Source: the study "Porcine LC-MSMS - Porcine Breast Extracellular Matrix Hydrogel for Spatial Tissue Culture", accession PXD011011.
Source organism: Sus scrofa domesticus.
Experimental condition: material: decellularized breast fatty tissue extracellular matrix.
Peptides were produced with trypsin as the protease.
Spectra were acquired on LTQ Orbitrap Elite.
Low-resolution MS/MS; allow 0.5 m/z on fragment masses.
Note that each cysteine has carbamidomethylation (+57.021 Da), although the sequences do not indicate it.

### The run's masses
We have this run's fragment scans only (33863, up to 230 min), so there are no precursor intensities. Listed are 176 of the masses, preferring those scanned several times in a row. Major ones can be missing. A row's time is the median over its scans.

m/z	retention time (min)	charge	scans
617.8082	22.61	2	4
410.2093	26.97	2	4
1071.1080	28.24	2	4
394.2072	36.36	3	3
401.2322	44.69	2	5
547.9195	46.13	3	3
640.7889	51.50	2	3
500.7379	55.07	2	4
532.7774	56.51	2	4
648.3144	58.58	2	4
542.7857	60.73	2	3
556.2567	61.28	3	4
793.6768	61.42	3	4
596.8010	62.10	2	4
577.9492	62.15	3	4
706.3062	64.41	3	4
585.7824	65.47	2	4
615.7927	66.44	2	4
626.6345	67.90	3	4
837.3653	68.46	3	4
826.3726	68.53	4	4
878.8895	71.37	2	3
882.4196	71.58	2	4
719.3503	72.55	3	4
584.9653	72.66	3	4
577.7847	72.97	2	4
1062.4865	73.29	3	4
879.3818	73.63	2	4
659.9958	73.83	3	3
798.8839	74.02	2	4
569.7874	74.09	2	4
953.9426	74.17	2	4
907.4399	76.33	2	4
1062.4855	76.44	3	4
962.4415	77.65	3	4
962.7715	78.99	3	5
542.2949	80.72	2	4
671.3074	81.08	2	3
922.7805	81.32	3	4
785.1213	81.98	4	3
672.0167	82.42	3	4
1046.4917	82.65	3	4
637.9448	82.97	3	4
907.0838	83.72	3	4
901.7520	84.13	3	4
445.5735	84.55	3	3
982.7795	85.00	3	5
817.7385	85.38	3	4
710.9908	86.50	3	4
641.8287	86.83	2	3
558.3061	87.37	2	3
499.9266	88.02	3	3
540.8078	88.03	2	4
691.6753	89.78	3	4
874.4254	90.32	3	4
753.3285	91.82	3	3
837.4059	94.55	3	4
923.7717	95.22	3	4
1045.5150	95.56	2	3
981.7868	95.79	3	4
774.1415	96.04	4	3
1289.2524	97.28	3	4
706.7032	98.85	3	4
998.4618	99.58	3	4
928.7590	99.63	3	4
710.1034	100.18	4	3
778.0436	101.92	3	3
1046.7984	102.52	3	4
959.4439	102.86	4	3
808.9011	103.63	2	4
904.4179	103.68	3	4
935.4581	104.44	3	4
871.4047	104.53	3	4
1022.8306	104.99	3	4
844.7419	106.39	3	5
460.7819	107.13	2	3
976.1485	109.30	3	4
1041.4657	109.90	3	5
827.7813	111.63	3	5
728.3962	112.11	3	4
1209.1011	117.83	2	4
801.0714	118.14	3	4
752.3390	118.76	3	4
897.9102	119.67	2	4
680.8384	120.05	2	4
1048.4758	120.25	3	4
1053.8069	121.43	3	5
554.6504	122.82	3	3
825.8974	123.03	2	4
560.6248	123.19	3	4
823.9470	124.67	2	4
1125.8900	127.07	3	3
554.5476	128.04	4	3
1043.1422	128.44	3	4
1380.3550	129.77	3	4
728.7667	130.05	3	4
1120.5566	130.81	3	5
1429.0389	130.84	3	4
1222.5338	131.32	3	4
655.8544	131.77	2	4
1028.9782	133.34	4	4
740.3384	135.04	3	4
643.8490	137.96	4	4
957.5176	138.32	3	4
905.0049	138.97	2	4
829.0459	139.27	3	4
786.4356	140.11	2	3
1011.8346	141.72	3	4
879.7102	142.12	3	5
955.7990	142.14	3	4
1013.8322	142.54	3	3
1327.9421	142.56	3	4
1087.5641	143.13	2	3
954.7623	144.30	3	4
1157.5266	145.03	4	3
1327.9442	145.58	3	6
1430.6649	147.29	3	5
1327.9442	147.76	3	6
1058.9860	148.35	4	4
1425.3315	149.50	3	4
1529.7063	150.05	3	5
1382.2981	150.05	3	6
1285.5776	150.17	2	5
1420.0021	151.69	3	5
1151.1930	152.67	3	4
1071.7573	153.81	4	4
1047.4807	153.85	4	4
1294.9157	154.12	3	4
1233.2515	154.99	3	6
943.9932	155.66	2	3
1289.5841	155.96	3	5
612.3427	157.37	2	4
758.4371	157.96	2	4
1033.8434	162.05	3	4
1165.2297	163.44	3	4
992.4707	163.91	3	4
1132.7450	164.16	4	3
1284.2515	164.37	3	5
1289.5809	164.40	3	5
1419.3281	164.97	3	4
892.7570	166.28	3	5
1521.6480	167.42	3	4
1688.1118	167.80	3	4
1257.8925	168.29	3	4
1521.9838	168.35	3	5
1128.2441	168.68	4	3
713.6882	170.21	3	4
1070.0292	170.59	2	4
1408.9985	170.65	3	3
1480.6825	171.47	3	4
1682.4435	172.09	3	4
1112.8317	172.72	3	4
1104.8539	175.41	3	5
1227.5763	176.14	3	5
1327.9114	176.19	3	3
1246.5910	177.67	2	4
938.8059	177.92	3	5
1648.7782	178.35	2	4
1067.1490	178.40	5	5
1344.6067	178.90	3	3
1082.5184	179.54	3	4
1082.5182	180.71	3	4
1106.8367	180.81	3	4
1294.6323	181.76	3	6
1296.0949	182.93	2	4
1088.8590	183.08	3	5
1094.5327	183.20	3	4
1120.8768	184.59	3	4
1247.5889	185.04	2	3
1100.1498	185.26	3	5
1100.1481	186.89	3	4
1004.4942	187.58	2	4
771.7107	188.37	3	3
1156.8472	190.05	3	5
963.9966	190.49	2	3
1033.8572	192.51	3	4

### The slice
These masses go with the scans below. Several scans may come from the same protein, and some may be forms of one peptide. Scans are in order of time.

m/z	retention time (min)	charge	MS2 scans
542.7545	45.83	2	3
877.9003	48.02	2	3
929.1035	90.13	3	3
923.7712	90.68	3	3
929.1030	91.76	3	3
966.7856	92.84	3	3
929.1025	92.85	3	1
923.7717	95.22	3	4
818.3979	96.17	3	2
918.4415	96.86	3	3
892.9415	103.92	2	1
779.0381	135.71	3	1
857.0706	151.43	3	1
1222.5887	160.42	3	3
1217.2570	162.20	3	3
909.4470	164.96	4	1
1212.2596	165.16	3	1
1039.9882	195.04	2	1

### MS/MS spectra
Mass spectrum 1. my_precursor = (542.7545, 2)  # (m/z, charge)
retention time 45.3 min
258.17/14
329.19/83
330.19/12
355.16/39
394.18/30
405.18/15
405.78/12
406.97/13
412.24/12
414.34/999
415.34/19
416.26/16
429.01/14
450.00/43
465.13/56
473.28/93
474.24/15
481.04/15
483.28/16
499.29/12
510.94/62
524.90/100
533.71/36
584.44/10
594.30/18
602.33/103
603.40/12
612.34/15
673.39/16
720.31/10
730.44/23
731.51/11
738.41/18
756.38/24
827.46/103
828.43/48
Match: EGAPGAEGSPGR, almost certain, 99%
Protein: Alpha1 chain of type I collagen (COL1A1, A0A1S7J210)
Peak assignments:
y9++ 414.34
y6 602.33
y9 827.46
y5 473.28
y3 329.19
b6-H2O 465.13
y9 isotope 828.43
y10++ 450.00
b4 355.16
precursor-H2O++ 533.71
b5-H2O 394.18
b9 756.38
y8 730.44
y5 isotope 474.24
y6 isotope 603.40
y8 isotope 731.51

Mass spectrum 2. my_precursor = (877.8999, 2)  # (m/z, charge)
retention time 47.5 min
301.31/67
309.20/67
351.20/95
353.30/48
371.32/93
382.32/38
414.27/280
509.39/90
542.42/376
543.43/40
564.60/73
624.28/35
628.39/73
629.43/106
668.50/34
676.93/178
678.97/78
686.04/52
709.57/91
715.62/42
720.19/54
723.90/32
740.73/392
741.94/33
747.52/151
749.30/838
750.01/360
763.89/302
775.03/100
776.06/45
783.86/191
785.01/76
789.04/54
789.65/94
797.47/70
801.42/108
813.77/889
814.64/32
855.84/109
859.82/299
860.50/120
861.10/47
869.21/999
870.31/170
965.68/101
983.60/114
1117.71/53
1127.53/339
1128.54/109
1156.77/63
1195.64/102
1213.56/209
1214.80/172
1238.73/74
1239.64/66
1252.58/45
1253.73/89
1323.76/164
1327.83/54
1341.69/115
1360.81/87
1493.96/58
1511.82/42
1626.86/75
Match: EGAP(ox)GAEGSP(ox)GRDGAP(ox)GPK, more likely than not, 75%
Protein: Alpha1 chain of type I collagen (COL1A1, A0A1S7J210), if the peptide is right
Peak assignments:
precursor-H2O++ 869.21
y18++ 813.77
y16++ 749.30
y6 542.42
y12 1127.53
y4 414.27
b13 1213.56
b15-H2O 1323.76
b17-H2O++ 747.52
b15 1341.69
y10 983.60
y12 isotope 1128.54
b13-H2O 1195.64
b4 371.32
y13-H2O 1238.73
b7 628.39
y12++ 564.60
y3 301.31
y14 1327.83
b4-H2O 353.30
b14-H2O 1252.58
b17 1511.82
y6 isotope 543.43

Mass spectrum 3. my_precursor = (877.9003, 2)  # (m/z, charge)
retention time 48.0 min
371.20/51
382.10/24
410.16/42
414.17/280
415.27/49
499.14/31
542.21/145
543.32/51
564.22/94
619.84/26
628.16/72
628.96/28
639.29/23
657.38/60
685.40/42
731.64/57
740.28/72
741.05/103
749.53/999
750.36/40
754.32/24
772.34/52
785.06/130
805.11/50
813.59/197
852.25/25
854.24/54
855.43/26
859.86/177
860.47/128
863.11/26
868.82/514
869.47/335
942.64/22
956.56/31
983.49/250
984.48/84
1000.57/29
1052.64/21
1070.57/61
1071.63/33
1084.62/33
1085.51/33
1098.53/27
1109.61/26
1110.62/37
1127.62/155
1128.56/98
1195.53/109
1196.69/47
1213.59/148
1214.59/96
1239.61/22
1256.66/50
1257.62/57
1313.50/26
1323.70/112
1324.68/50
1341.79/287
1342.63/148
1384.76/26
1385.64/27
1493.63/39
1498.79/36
Match: EGAP(ox)GAEGSP(ox)GRDGAP(ox)GPK, more likely than not, 70%
Protein: Alpha1 chain of type I collagen (COL1A1, A0A1S7J210), if the peptide is right
Peak assignments:
y16++ 749.53
precursor-H2O++ 868.82
b15 1341.79
y4 414.17
y10 983.49
y8 or y18++ 813.59
y12 1127.62
b13 1213.59
b15 isotope 1342.63
y6 542.21
y17++ 785.06
b15-H2O 1323.70
b13-H2O 1195.53
y12 isotope 1128.56
b13 isotope 1214.59
y12++ 564.22
y10 isotope 984.48
b7 628.16
b9 772.34
b4 371.20
y6 isotope 543.32
y13 1256.66
y4 isotope 415.27
b13-H2O isotope 1196.69
b5-H2O 410.16
b8 685.40
b17-H2O 1493.63
y12-NH3 1110.62
b6 499.14
b12 1098.53
y15 isotope 1385.64
y15 1384.76
y12-H2O 1109.61
b9-H2O 754.32
y7-H2O 639.29
y13-NH3 1239.61
y11-H2O 1052.64

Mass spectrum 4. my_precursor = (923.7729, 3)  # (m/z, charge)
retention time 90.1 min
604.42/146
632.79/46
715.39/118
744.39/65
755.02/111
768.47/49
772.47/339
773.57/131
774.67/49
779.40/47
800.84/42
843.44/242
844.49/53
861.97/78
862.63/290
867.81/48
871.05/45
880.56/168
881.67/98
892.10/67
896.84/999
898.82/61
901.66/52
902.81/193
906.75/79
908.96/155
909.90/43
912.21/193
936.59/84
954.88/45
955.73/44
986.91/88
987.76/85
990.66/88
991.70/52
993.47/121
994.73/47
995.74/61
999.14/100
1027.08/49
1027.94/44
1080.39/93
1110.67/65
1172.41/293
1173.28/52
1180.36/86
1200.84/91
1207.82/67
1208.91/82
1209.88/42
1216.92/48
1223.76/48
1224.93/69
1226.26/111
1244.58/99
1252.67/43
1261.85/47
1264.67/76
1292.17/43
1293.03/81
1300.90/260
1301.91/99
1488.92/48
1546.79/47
Match: QGPSGPSGERGPP(ox)GPMGPPGLAGPP(ox)GESGR, about even, 45% or QGPSGPSGERGPPGPM(ox)GPPGLAGPP(ox)GESGR, less likely, 10% or QGPSGPSGERGPPGP(ox)MGPPGLAGPP(ox)GESGR, less likely, 5%
Same sequence; the site is what is uncertain.
Protein: Alpha1 chain of type I collagen (COL1A1, A0A1S7J210), if the peptide is right
Peak assignments, taking the likeliest candidate:
y8 772.47
y25++ 1172.41
y9 843.44
y19++ 880.56
y20++ 908.96
y13++ 604.42
y8 isotope 773.57
b11-NH3 993.47
y7 715.39
b27++ 1226.26
y27++ 1244.58
y23++ 1080.39
y26++ 1200.84
y21++ 986.91
b22-H2O++ 990.66
b10-NH3 936.59
y28++ 1293.03
y14 1264.67
y13 1207.82
y12 1110.67
y9 isotope 844.49
b9-H2O 779.40

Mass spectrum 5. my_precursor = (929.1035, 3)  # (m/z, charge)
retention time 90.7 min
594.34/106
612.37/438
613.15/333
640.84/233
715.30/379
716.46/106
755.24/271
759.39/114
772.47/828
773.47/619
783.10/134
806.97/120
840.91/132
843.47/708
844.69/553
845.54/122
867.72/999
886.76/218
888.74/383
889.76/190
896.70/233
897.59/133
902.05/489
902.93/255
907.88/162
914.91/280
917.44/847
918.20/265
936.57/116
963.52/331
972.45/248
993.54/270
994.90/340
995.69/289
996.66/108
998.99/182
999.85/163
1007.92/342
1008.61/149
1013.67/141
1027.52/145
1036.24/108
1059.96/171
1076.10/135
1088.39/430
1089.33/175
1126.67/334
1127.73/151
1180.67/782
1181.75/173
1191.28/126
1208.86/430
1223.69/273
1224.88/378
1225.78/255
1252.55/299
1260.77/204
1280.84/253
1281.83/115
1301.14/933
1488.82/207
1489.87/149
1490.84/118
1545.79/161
Match: QGPSGPSGERGPP(ox)GPMGPP(ox)GLAGPP(ox)GESGR, about even, 55% or QGPSGPSGERGPPGPM(ox)GPP(ox)GLAGPP(ox)GESGR, less likely, 5%
Same sequence; the site is what is uncertain.
Protein: Alpha1 chain of type I collagen (COL1A1, A0A1S7J210), if the peptide is right
Peak assignments, taking the likeliest candidate:
y28+++ 867.72
y8 772.47
y9 843.47
y13++ 612.37
y26++ 1208.86
y23++ 1088.39
y19++ 888.74
y7 715.30
b22++ 1007.92
y21++ 994.90
y12 1126.67
y13 1223.69
b11-NH3 993.54
y14 1280.84
y14++ 640.84
y29+++ or b19++ 886.76
b17-NH3 1545.79
y12 isotope 1127.73
y11 1013.67
y14 isotope 1281.83
b23++ 1036.24
b7-NH3 594.34
y7 isotope 716.46

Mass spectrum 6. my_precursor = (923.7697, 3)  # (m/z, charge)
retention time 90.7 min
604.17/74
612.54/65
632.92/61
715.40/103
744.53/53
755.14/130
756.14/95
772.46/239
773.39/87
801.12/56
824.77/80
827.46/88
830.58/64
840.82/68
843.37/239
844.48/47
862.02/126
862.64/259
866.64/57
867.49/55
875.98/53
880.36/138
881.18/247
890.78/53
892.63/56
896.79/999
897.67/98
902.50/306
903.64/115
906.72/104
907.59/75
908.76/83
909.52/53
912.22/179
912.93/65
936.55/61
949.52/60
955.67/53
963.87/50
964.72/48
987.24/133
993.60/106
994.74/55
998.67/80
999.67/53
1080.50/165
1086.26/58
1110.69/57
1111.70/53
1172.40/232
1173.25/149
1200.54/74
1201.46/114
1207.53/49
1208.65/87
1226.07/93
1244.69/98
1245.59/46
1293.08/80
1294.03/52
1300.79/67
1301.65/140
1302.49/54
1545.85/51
Match: QGPSGPSGERGPP(ox)GPMGPPGLAGPP(ox)GESGR, about even, 55% or QGPSGPSGERGPPGPM(ox)GPPGLAGPP(ox)GESGR, less likely, 5%
Same sequence; the site is what is uncertain.
Protein: Alpha1 chain of type I collagen (COL1A1, A0A1S7J210), if the peptide is right
Peak assignments, taking the likeliest candidate:
y8 772.46
y9 843.37
y25++ 1172.40
y23++ 1080.50
y19++ 880.36
y21++ 987.24
b11-NH3 993.60
y7 715.40
b27++ 1226.07
y8 isotope 773.39
y26++ 1200.54
b18++ 830.58
y14++ 632.92
b10-NH3 936.55
y12 1110.69
b11-NH3 isotope 994.74
y13 1207.53
y9 isotope 844.48

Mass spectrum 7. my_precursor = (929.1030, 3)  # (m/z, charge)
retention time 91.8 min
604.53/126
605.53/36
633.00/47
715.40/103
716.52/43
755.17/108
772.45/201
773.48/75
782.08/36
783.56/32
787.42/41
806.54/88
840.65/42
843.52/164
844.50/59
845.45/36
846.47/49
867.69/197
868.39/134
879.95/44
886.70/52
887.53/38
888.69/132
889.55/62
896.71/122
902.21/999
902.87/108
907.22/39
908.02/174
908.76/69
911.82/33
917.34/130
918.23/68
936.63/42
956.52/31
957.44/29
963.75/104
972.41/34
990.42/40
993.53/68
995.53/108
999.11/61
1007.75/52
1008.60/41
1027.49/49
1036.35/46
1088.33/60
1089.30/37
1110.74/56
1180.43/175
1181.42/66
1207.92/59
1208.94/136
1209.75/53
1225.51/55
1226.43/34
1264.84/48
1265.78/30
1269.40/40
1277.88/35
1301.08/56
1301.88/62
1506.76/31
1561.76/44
Match: QGPSGPSGERGPP(ox)GP(ox)MGPPGLAGPP(ox)GESGR, less likely, 25% or QGPSGPSGERGPP(ox)GPM(ox)GPPGLAGPP(ox)GESGR, less likely, 20% or QGPSGPSGERGP(ox)P(ox)GPMGPPGLAGPP(ox)GESGR, less likely, 10%
Same sequence; the site is what is uncertain.
Protein: Alpha1 chain of type I collagen (COL1A1, A0A1S7J210), if the peptide is right
Peak assignments, taking the likeliest candidate:
y8 772.45
y28+++ 867.69
y25++ 1180.43
y20-H2O++ 908.02
y9 843.52
y26++ 1208.94
y19++ 888.69
y20++ 917.34
y13++ 604.53
y16++ 755.17
y7 715.40
y26+++ 806.54
y8 isotope 773.48
b11-NH3 993.53
y23++ 1088.33
y9 isotope 844.50
y12 1110.74
b22++ 1007.75
y14 1264.84
y7 isotope 716.52
y17++ 783.56
y10 956.52
y14 isotope 1265.78

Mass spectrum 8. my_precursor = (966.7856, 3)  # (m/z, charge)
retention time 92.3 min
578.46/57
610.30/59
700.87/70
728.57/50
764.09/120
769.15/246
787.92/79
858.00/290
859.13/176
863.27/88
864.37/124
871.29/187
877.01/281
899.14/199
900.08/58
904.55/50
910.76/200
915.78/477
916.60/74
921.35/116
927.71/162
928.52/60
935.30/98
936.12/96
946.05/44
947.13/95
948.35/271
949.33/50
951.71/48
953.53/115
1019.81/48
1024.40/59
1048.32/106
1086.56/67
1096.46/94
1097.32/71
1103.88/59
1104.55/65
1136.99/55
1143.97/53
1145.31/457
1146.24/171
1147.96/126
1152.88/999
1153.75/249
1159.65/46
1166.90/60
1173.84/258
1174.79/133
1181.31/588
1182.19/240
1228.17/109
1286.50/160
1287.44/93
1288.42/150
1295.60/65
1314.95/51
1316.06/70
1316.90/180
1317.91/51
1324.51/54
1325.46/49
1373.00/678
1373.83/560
Match: no confident match

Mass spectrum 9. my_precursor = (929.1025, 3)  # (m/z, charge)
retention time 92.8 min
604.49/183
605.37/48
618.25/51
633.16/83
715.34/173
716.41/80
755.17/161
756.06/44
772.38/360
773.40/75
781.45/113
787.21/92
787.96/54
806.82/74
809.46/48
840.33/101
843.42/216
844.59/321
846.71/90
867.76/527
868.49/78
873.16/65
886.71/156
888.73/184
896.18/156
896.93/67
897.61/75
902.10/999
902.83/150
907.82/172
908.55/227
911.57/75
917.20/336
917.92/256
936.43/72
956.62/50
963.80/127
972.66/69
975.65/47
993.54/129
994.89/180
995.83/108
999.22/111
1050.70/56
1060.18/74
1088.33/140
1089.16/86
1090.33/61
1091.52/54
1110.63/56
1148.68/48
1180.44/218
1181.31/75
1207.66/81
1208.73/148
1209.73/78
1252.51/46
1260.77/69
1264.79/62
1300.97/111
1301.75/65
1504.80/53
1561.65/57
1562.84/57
Match: QGPSGPSGERGPP(ox)GPM(ox)GPPGLAGPP(ox)GESGR, less likely, 30% or QGPSGPSGERGPP(ox)GP(ox)MGPPGLAGPP(ox)GESGR, less likely, 25% or QGPSGPSGERGP(ox)P(ox)GPMGPPGLAGPP(ox)GESGR, less likely, 10%
Same sequence; the site is what is uncertain.
Protein: Alpha1 chain of type I collagen (COL1A1, A0A1S7J210), if the peptide is right
Peak assignments, taking the likeliest candidate:
y28+++ 867.76
y8 772.38
y20++ 917.20
y25++ 1180.44
y9 843.42
y19++ 888.73
y13++ 604.49
y21++ 994.89
y7 715.34
y16++ 755.17
y29+++ or b19++ 886.71
y26++ 1208.73
y23++ 1088.33
b11-NH3 993.54
y28++ 1300.97
y18++ 840.33
y25+++ 787.21
y14++ 633.16
y13 1207.66
y7 isotope 716.41
y8 isotope 773.40
b10-NH3 936.43
y14 1264.79
b17-NH3 1561.65
b17-NH3 isotope 1562.84
y12 1110.63
y6 618.25
y10 956.62

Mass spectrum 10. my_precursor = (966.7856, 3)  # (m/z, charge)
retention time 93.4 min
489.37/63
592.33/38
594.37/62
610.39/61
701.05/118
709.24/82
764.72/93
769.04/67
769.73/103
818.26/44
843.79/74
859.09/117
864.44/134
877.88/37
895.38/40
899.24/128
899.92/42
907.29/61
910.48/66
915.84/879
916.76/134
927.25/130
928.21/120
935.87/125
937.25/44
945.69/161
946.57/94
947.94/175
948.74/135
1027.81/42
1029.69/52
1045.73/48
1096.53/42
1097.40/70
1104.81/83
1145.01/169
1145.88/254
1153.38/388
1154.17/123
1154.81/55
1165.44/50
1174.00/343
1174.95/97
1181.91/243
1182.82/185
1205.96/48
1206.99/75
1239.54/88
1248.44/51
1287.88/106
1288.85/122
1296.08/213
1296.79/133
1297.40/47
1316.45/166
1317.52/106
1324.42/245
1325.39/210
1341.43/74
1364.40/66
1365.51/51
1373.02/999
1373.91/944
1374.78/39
Match: none found

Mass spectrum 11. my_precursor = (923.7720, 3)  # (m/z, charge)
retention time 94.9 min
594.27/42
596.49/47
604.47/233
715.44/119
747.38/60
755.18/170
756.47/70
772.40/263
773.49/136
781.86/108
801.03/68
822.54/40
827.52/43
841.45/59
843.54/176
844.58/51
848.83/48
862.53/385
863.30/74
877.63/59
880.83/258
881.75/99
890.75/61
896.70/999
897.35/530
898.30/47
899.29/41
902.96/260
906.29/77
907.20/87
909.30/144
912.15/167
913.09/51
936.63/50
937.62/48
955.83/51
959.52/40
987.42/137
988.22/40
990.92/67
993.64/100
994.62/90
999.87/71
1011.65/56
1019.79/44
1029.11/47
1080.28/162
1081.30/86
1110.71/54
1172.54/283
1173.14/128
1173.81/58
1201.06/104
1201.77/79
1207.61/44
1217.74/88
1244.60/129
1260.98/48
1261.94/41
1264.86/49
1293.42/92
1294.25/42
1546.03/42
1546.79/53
Match: QGPSGPSGERGPP(ox)GPMGPPGLAGPP(ox)GESGR, less likely, 25%
Protein: Alpha1 chain of type I collagen (COL1A1, A0A1S7J210), if the peptide is right
Peak assignments:
y28+++ 862.53
y25++ 1172.54
y8 772.40
y19++ 880.83
y13++ 604.47
y9 843.54
y23++ 1080.28
y20++ 909.30
y21++ 987.42
y8 isotope 773.49
y7 715.44
b17++ or y25+++ 781.86
y26++ 1201.06
b11-NH3 993.64
y12 1110.71
y9 isotope 844.58
y14 1264.86
y13 1207.61
b7-NH3 594.27

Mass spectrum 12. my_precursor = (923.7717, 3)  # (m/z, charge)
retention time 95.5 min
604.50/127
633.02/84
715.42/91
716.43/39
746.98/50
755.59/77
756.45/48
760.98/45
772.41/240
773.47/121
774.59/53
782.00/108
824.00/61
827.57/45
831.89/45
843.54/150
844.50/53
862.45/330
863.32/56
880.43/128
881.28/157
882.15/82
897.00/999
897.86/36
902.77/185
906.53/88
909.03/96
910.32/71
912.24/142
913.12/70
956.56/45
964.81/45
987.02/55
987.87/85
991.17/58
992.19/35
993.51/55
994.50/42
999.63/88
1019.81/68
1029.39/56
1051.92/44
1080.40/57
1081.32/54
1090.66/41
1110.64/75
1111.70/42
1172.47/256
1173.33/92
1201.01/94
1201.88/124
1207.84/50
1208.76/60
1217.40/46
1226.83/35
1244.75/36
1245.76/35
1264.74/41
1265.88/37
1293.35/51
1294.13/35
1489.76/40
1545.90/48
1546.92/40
Match: QGPSGPSGERGPP(ox)GPMGPPGLAGPP(ox)GESGR, more likely than not, 65%
Protein: Alpha1 chain of type I collagen (COL1A1, A0A1S7J210), if the peptide is right
Peak assignments:
y28+++ 862.45
y25++ 1172.47
y8 772.41
y9 843.54
y19++ 880.43
y13++ 604.50
y8 isotope 773.47
b17++ or y25+++ 782.00
y20++ 909.03
y26++ 1201.01
y7 715.42
b22++ 999.63
y14++ 633.02
y12 1110.64
y21++ 987.02
b11-NH3 993.51
y9 isotope 844.50
y16++ 746.98
y13 1207.84
y18++ 831.89
y10 956.56
b11-NH3 isotope 994.50
y12 isotope 1111.70
y14 1264.74
y7 isotope 716.43
y14 isotope 1265.88

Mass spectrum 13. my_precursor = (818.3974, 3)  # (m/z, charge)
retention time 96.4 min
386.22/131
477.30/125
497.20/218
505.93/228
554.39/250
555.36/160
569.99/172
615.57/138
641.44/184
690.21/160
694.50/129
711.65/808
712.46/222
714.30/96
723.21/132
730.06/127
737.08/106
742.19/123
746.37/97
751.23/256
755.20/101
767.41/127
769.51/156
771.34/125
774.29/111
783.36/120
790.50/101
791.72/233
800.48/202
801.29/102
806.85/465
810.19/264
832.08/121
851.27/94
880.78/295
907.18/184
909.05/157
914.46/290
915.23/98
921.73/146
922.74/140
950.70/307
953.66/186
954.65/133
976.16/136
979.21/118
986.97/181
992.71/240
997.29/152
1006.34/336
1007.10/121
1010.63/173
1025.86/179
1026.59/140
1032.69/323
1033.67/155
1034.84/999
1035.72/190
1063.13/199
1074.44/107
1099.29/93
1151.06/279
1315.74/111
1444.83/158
Match: SGLQGPPGPPGSPGEQGPSGASGPAGPR, almost certain, 99%
Protein: Alpha1 chain of type I collagen (COL1A1, A0A1S7J210)
Peak assignments:
y24++ 1034.84
y16++ 711.65
y23++ 1006.34
b12 1032.69
b22++ 950.70
y20++ 880.78
b17++ 751.23
y6 554.39
y12++ 505.93
y5 497.20
b25++ 1063.13
y11 953.66
y7 641.44
b21++ 907.18
y12 1010.63
y13++ 569.99
y21++ 909.05
y9 769.51
b12 isotope 1033.67
y11 isotope 954.65
b4 386.22
b8 or y8-H2O 694.50
y11++ 477.30
b17-H2O++ 742.19
y19++ 832.08
y18++ 783.36
b23++ 979.21
b15 1315.74
b18-H2O++ 790.50
y17++ 755.20

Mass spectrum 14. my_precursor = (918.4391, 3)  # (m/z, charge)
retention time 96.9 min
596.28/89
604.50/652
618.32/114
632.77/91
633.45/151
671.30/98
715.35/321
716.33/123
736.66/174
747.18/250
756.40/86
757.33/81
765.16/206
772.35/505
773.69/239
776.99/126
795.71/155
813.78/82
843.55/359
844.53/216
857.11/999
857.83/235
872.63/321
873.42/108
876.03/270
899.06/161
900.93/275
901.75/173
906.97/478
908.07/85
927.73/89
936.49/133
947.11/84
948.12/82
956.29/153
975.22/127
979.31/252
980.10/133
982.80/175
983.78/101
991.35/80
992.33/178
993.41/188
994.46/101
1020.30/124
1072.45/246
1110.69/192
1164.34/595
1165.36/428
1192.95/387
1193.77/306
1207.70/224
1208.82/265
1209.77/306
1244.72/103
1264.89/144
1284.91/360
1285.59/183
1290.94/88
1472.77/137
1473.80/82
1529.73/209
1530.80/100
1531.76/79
Match: QGPSGPSGERGPPGPMGPPGLAGPP(ox)GESGR, more likely than not, 65%
Protein: Alpha1 chain of type I collagen (COL1A1, A0A1S7J210), if the peptide is right
Peak assignments:
y28+++ 857.11
y13++ 604.50
y25++ 1164.34
y8 772.35
y26++ 1192.95
y28++ 1284.91
y9 843.55
y7 715.35
y19++ 872.63
y20++ 900.93
y29+++ 876.03
y21++ 979.31
y16++ 747.18
y23++ 1072.45
y13 1207.70
y9 isotope 844.53
y12 1110.69
b11-NH3 993.41
y26+++ 795.71
b21++ or y10 956.29
b10-NH3 936.49
b23++ 1020.30
y7 isotope 716.33
y6 618.32
b11-NH3 isotope 994.46
b21-H2O++ 947.11

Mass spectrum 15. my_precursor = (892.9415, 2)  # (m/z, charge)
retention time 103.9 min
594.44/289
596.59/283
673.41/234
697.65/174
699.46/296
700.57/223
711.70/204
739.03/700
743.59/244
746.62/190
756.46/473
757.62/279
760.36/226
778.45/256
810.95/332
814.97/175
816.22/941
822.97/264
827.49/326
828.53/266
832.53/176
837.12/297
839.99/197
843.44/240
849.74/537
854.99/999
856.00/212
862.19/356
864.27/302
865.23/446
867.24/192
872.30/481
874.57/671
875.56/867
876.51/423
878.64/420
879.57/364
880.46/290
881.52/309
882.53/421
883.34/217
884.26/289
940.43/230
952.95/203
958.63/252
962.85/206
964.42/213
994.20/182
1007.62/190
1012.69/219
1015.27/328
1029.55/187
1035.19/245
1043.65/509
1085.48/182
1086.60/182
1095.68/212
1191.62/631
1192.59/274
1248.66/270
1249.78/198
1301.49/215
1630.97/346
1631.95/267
Match: GPPGPMGPPGLAGPPGESGR, highly likely, 90%
Protein: Alpha1 chain of type I collagen (COL1A1, A0A1S7J210)
Peak assignments:
y18++ 816.22
y16++ 739.03
y13 1191.62
y8 756.46
y18 1630.97
y9 827.49
y7 699.46
b7 594.44
precursor-H2O++ 884.26
y13++ 596.59
y8 isotope 757.62
y13 isotope 1192.59
y14 1248.66
y18 isotope 1631.95
b11 958.63
b8-H2O 673.41
y10 or b11-H2O 940.43
y14 isotope 1249.78
b12 1029.55

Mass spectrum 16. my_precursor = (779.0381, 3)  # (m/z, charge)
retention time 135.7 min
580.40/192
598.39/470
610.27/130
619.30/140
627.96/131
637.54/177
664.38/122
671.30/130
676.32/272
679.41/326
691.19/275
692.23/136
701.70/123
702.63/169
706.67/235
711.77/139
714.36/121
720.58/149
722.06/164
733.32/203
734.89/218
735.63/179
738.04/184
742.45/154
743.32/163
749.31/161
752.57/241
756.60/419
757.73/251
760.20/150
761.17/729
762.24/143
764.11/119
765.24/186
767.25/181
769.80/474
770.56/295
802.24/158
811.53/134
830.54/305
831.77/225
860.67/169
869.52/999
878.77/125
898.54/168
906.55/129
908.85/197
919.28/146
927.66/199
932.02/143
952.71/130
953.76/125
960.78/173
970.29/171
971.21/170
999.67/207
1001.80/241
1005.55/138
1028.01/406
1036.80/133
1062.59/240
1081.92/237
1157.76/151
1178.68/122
Match: TGDAGPVGPPGPPGPPGPPGPPSGGFD, highly likely, 90%
Protein: Alpha1 chain of type I collagen (COL1A1, A0A1S7J210)
Peak assignments:
b7 598.39
b25++ 1028.01
y9 830.54
b9 752.57
b24++ 999.67
y8 733.32
y10 or b22++ 927.66
b19++ 802.24
b14 1157.76
b15++ 627.96
b11 906.55
y13 1178.68

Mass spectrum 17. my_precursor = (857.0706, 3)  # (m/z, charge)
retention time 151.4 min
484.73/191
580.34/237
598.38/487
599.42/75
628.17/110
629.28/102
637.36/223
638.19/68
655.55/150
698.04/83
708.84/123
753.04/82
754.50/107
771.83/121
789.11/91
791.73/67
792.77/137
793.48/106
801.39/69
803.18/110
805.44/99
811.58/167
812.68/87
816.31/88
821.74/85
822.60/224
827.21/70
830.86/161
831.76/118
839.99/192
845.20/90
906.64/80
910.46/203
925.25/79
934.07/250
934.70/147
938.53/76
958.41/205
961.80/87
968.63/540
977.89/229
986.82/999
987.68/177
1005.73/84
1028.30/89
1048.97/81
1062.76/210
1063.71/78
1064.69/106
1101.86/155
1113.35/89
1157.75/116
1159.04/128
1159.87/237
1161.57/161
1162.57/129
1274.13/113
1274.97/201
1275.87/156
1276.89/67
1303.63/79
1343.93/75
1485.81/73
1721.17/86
Against scan 16, the neutral mass is about 234.10 Da heavier. The peaks in common include that scan's b7, b11, b14, b15++ and b25++. Moved by the same mass: that scan's y9 to 1064.69 (y11 here).
Match: TGDAGPVGPPGPPGPPGPPGPPSGGFDFS, highly likely, 90%
Protein: Alpha1 chain of type I collagen (COL1A1, A0A1S7J210)
Peak assignments:
y22++ 986.82
b7 598.38
b7-H2O 580.34
b8-H2O 637.36
y9 910.46
y12 1161.57
b20++ 830.86
b26++ 1101.86
b8 655.55
y12 isotope 1162.57
b27++ 1159.04
b14 1157.75
b15++ 628.17
y11 1064.69
b25++ 1028.30
b11 906.64
b7 isotope 599.42
b8-H2O isotope 638.19

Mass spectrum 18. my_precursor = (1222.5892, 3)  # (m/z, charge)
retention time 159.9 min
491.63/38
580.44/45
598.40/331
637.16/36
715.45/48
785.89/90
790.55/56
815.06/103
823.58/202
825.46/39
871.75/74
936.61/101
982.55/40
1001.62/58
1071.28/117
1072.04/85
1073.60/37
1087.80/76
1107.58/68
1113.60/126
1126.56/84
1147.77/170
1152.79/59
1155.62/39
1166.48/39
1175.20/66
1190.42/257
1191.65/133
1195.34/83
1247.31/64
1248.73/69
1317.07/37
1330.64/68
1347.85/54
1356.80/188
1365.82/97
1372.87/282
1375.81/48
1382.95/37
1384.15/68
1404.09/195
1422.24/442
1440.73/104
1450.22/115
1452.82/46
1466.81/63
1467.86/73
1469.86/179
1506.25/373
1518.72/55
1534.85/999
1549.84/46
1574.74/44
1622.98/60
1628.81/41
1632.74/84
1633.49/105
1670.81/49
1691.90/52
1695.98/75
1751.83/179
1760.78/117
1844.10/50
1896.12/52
Match: TGDAGPVGPP(ox)GPPGPP(ox)GPPGPPSGGFDFSFLPQPPQEK, less likely, 15% or TGDAGPVGPP(ox)GPP(ox)GPPGPPGPPSGGFDFSFLPQPPQEK, less likely, 10% or TGDAGPVGPP(ox)GPPGP(ox)PGPPGPPSGGFDFSFLPQPPQEK, less likely, 5%
Same sequence; the site is what is uncertain.
Protein: Alpha1 chain of type I collagen (COL1A1, A0A1S7J210), if the peptide is right
Peak assignments, taking the likeliest candidate:
y31++ or b33++ 1534.85
b31++ 1422.24
y30++ 1506.25
y5 or b7 598.40
y27++ 1372.87
y7 823.58
b30-H2O++ 1356.80
y21++ 1113.60
b37++ 1760.78
b17 1440.73
y8 936.61
b30++ or b16-H2O 1365.82
y33++ 1632.74
b36++ 1695.98
b28++ 1248.73
b27++ 1175.20
y24++ 1247.31
b35-H2O++ 1622.98
b12-H2O 1001.62
y13++ 790.55
b20 1691.90
b14-H2O 1155.62

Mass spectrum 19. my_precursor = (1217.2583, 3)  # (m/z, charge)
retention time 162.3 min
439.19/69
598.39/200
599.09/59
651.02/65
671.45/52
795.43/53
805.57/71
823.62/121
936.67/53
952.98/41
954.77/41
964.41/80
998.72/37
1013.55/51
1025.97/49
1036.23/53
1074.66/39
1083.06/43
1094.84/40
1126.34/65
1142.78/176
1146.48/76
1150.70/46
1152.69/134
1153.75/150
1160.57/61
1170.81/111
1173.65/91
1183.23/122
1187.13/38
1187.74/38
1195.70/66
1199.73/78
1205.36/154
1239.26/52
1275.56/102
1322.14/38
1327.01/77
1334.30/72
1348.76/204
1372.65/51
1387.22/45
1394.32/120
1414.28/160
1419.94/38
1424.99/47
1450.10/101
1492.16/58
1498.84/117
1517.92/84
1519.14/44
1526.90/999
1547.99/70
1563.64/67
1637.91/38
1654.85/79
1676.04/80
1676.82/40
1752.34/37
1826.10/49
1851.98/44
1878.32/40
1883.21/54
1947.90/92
Match: none found

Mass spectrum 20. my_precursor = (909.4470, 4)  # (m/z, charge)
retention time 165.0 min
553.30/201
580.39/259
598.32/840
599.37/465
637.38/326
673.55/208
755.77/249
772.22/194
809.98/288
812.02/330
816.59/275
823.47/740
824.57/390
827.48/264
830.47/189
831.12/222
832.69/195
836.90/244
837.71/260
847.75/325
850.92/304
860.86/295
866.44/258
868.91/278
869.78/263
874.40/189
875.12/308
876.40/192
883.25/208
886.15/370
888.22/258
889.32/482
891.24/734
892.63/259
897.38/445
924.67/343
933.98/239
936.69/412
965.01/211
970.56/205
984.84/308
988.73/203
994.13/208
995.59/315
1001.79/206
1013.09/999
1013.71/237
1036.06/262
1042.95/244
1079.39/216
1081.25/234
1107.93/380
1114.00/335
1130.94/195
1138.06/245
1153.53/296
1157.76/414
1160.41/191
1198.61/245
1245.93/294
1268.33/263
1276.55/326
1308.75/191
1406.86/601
Match: TGDAGPVGPPGPPGPPGPPGPPSGGFDFSFLPQPPQEK as its M+1 isotope, about even, 60%
Protein: Alpha1 chain of type I collagen (COL1A1, A0A1S7J210), if the peptide is right
Peak assignments:
y5 or b7 598.32
y7 823.47
y8 936.69
y7 isotope 824.57
y21++ 1114.00
b29++ 1276.55
b7-H2O or y5-H2O 580.39
b20++ 830.47

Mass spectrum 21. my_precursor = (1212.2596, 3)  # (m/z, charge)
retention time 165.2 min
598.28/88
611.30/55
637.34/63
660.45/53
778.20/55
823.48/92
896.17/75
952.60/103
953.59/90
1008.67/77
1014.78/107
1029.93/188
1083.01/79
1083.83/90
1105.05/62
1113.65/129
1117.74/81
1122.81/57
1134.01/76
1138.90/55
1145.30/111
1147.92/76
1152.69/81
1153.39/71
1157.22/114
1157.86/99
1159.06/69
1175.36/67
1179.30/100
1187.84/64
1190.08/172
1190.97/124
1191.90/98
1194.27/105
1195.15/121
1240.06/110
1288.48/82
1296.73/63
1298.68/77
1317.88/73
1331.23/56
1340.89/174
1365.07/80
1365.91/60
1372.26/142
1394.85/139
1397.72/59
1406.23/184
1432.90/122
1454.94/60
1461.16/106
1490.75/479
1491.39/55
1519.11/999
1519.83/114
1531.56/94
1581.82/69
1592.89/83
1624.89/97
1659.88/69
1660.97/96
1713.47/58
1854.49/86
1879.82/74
Match: TGDAGPVGPPGPPGPPGPPGPPSGGFDFSFLPQPPQEK as its M+1 isotope, highly likely, 85%
Protein: Alpha1 chain of type I collagen (COL1A1, A0A1S7J210)
Peak assignments:
y31++ or b33++ 1519.11
b31++ 1406.23
b30-H2O++ 1340.89
y21++ 1113.65
y12 1432.90
b14 1157.86
y7 823.48
y9 1083.83
b7 or y5 598.28
y10-H2O 1152.69
y27++ 1365.07
y11 1317.88
b20 1659.88
b14 isotope 1159.06
b8-H2O 637.34
b32++ 1454.94

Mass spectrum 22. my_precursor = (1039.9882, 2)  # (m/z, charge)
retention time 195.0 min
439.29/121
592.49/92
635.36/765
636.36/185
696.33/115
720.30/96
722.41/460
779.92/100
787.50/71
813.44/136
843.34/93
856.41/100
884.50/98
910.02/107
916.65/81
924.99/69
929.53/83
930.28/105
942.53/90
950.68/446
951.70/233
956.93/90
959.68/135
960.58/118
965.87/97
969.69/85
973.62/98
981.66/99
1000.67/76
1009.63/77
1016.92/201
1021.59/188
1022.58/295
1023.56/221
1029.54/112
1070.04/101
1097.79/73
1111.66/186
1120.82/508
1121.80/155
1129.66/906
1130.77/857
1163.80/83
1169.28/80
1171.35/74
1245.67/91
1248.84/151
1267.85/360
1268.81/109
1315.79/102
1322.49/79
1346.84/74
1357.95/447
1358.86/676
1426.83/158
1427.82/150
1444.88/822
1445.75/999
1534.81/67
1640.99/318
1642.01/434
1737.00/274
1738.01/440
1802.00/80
Match: DVGAPDQEFGIDLSPVCFL, highly likely, 90%
Protein: Alpha1 chain of type I collagen (COL1A1, A0A1S7J210)
Peak assignments:
b11 1129.66
b14 1444.88
y5 635.36
y10 1120.82
y6 722.41
b13 1357.95
y8 950.68
y11 1267.85
b16 1640.99
y15 1737.00
y8 isotope 951.70
b11-H2O 1111.66
y5 isotope 636.36
b14-H2O 1426.83
y10 isotope 1121.80
b9 959.68
y3 439.29
y11 isotope 1268.81
b9-NH3 942.53

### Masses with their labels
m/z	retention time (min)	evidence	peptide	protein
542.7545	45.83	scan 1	EGAPGAEGSPGR	COL1A1
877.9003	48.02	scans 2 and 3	EGAP(ox)GAEGSP(ox)GRDGAP(ox)GPK (uncertain)	COL1A1, if the peptide is right
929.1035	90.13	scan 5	QGPSGPSGERGPP(ox)GPMGPP(ox)GLAGPP(ox)GESGR (uncertain)	COL1A1, if the peptide is right
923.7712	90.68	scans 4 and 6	QGPSGPSGERGPP(ox)GPMGPPGLAGPP(ox)GESGR (uncertain)	COL1A1, if the peptide is right
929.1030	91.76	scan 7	QGPSGPSGERGPP(ox)GP(ox)MGPPGLAGPP(ox)GESGR (only a guess)	COL1A1, if the peptide is right
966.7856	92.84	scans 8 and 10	unknown	-
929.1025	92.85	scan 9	QGPSGPSGERGPP(ox)GPM(ox)GPPGLAGPP(ox)GESGR (only a guess)	COL1A1, if the peptide is right
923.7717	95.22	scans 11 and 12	QGPSGPSGERGPP(ox)GPMGPPGLAGPP(ox)GESGR (uncertain)	COL1A1, if the peptide is right
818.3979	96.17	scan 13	SGLQGPPGPPGSPGEQGPSGASGPAGPR	COL1A1
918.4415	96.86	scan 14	QGPSGPSGERGPPGPMGPPGLAGPP(ox)GESGR (uncertain)	COL1A1, if the peptide is right
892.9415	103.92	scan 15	GPPGPMGPPGLAGPPGESGR	COL1A1
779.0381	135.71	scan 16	TGDAGPVGPPGPPGPPGPPGPPSGGFD	COL1A1
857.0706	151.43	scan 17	TGDAGPVGPPGPPGPPGPPGPPSGGFDFS	COL1A1
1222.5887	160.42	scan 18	TGDAGPVGPP(ox)GPPGPP(ox)GPPGPPSGGFDFSFLPQPPQEK (only a guess)	COL1A1, if the peptide is right
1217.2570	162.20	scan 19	unknown	-
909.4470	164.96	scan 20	TGDAGPVGPPGPPGPPGPPGPPSGGFDFSFLPQPPQEK as its M+1 isotope (uncertain)	COL1A1, if the peptide is right
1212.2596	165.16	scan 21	TGDAGPVGPPGPPGPPGPPGPPSGGFDFSFLPQPPQEK as its M+1 isotope	COL1A1
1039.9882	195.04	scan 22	DVGAPDQEFGIDLSPVCFL	COL1A1

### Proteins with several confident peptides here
- Scans 1, 13, 15, 16, 17, 21 and 22: 7 peptides of Alpha1 chain of type I collagen (COL1A1, A0A1S7J210). These scans cover residues 997-1028, 1116-1143, 1173-1210 and 1448-1466 of its 1466 residues. Scans 2, 3, 4, 5, 6, 7, 9, 11, 12, 14, 18 and 20 may belong here too.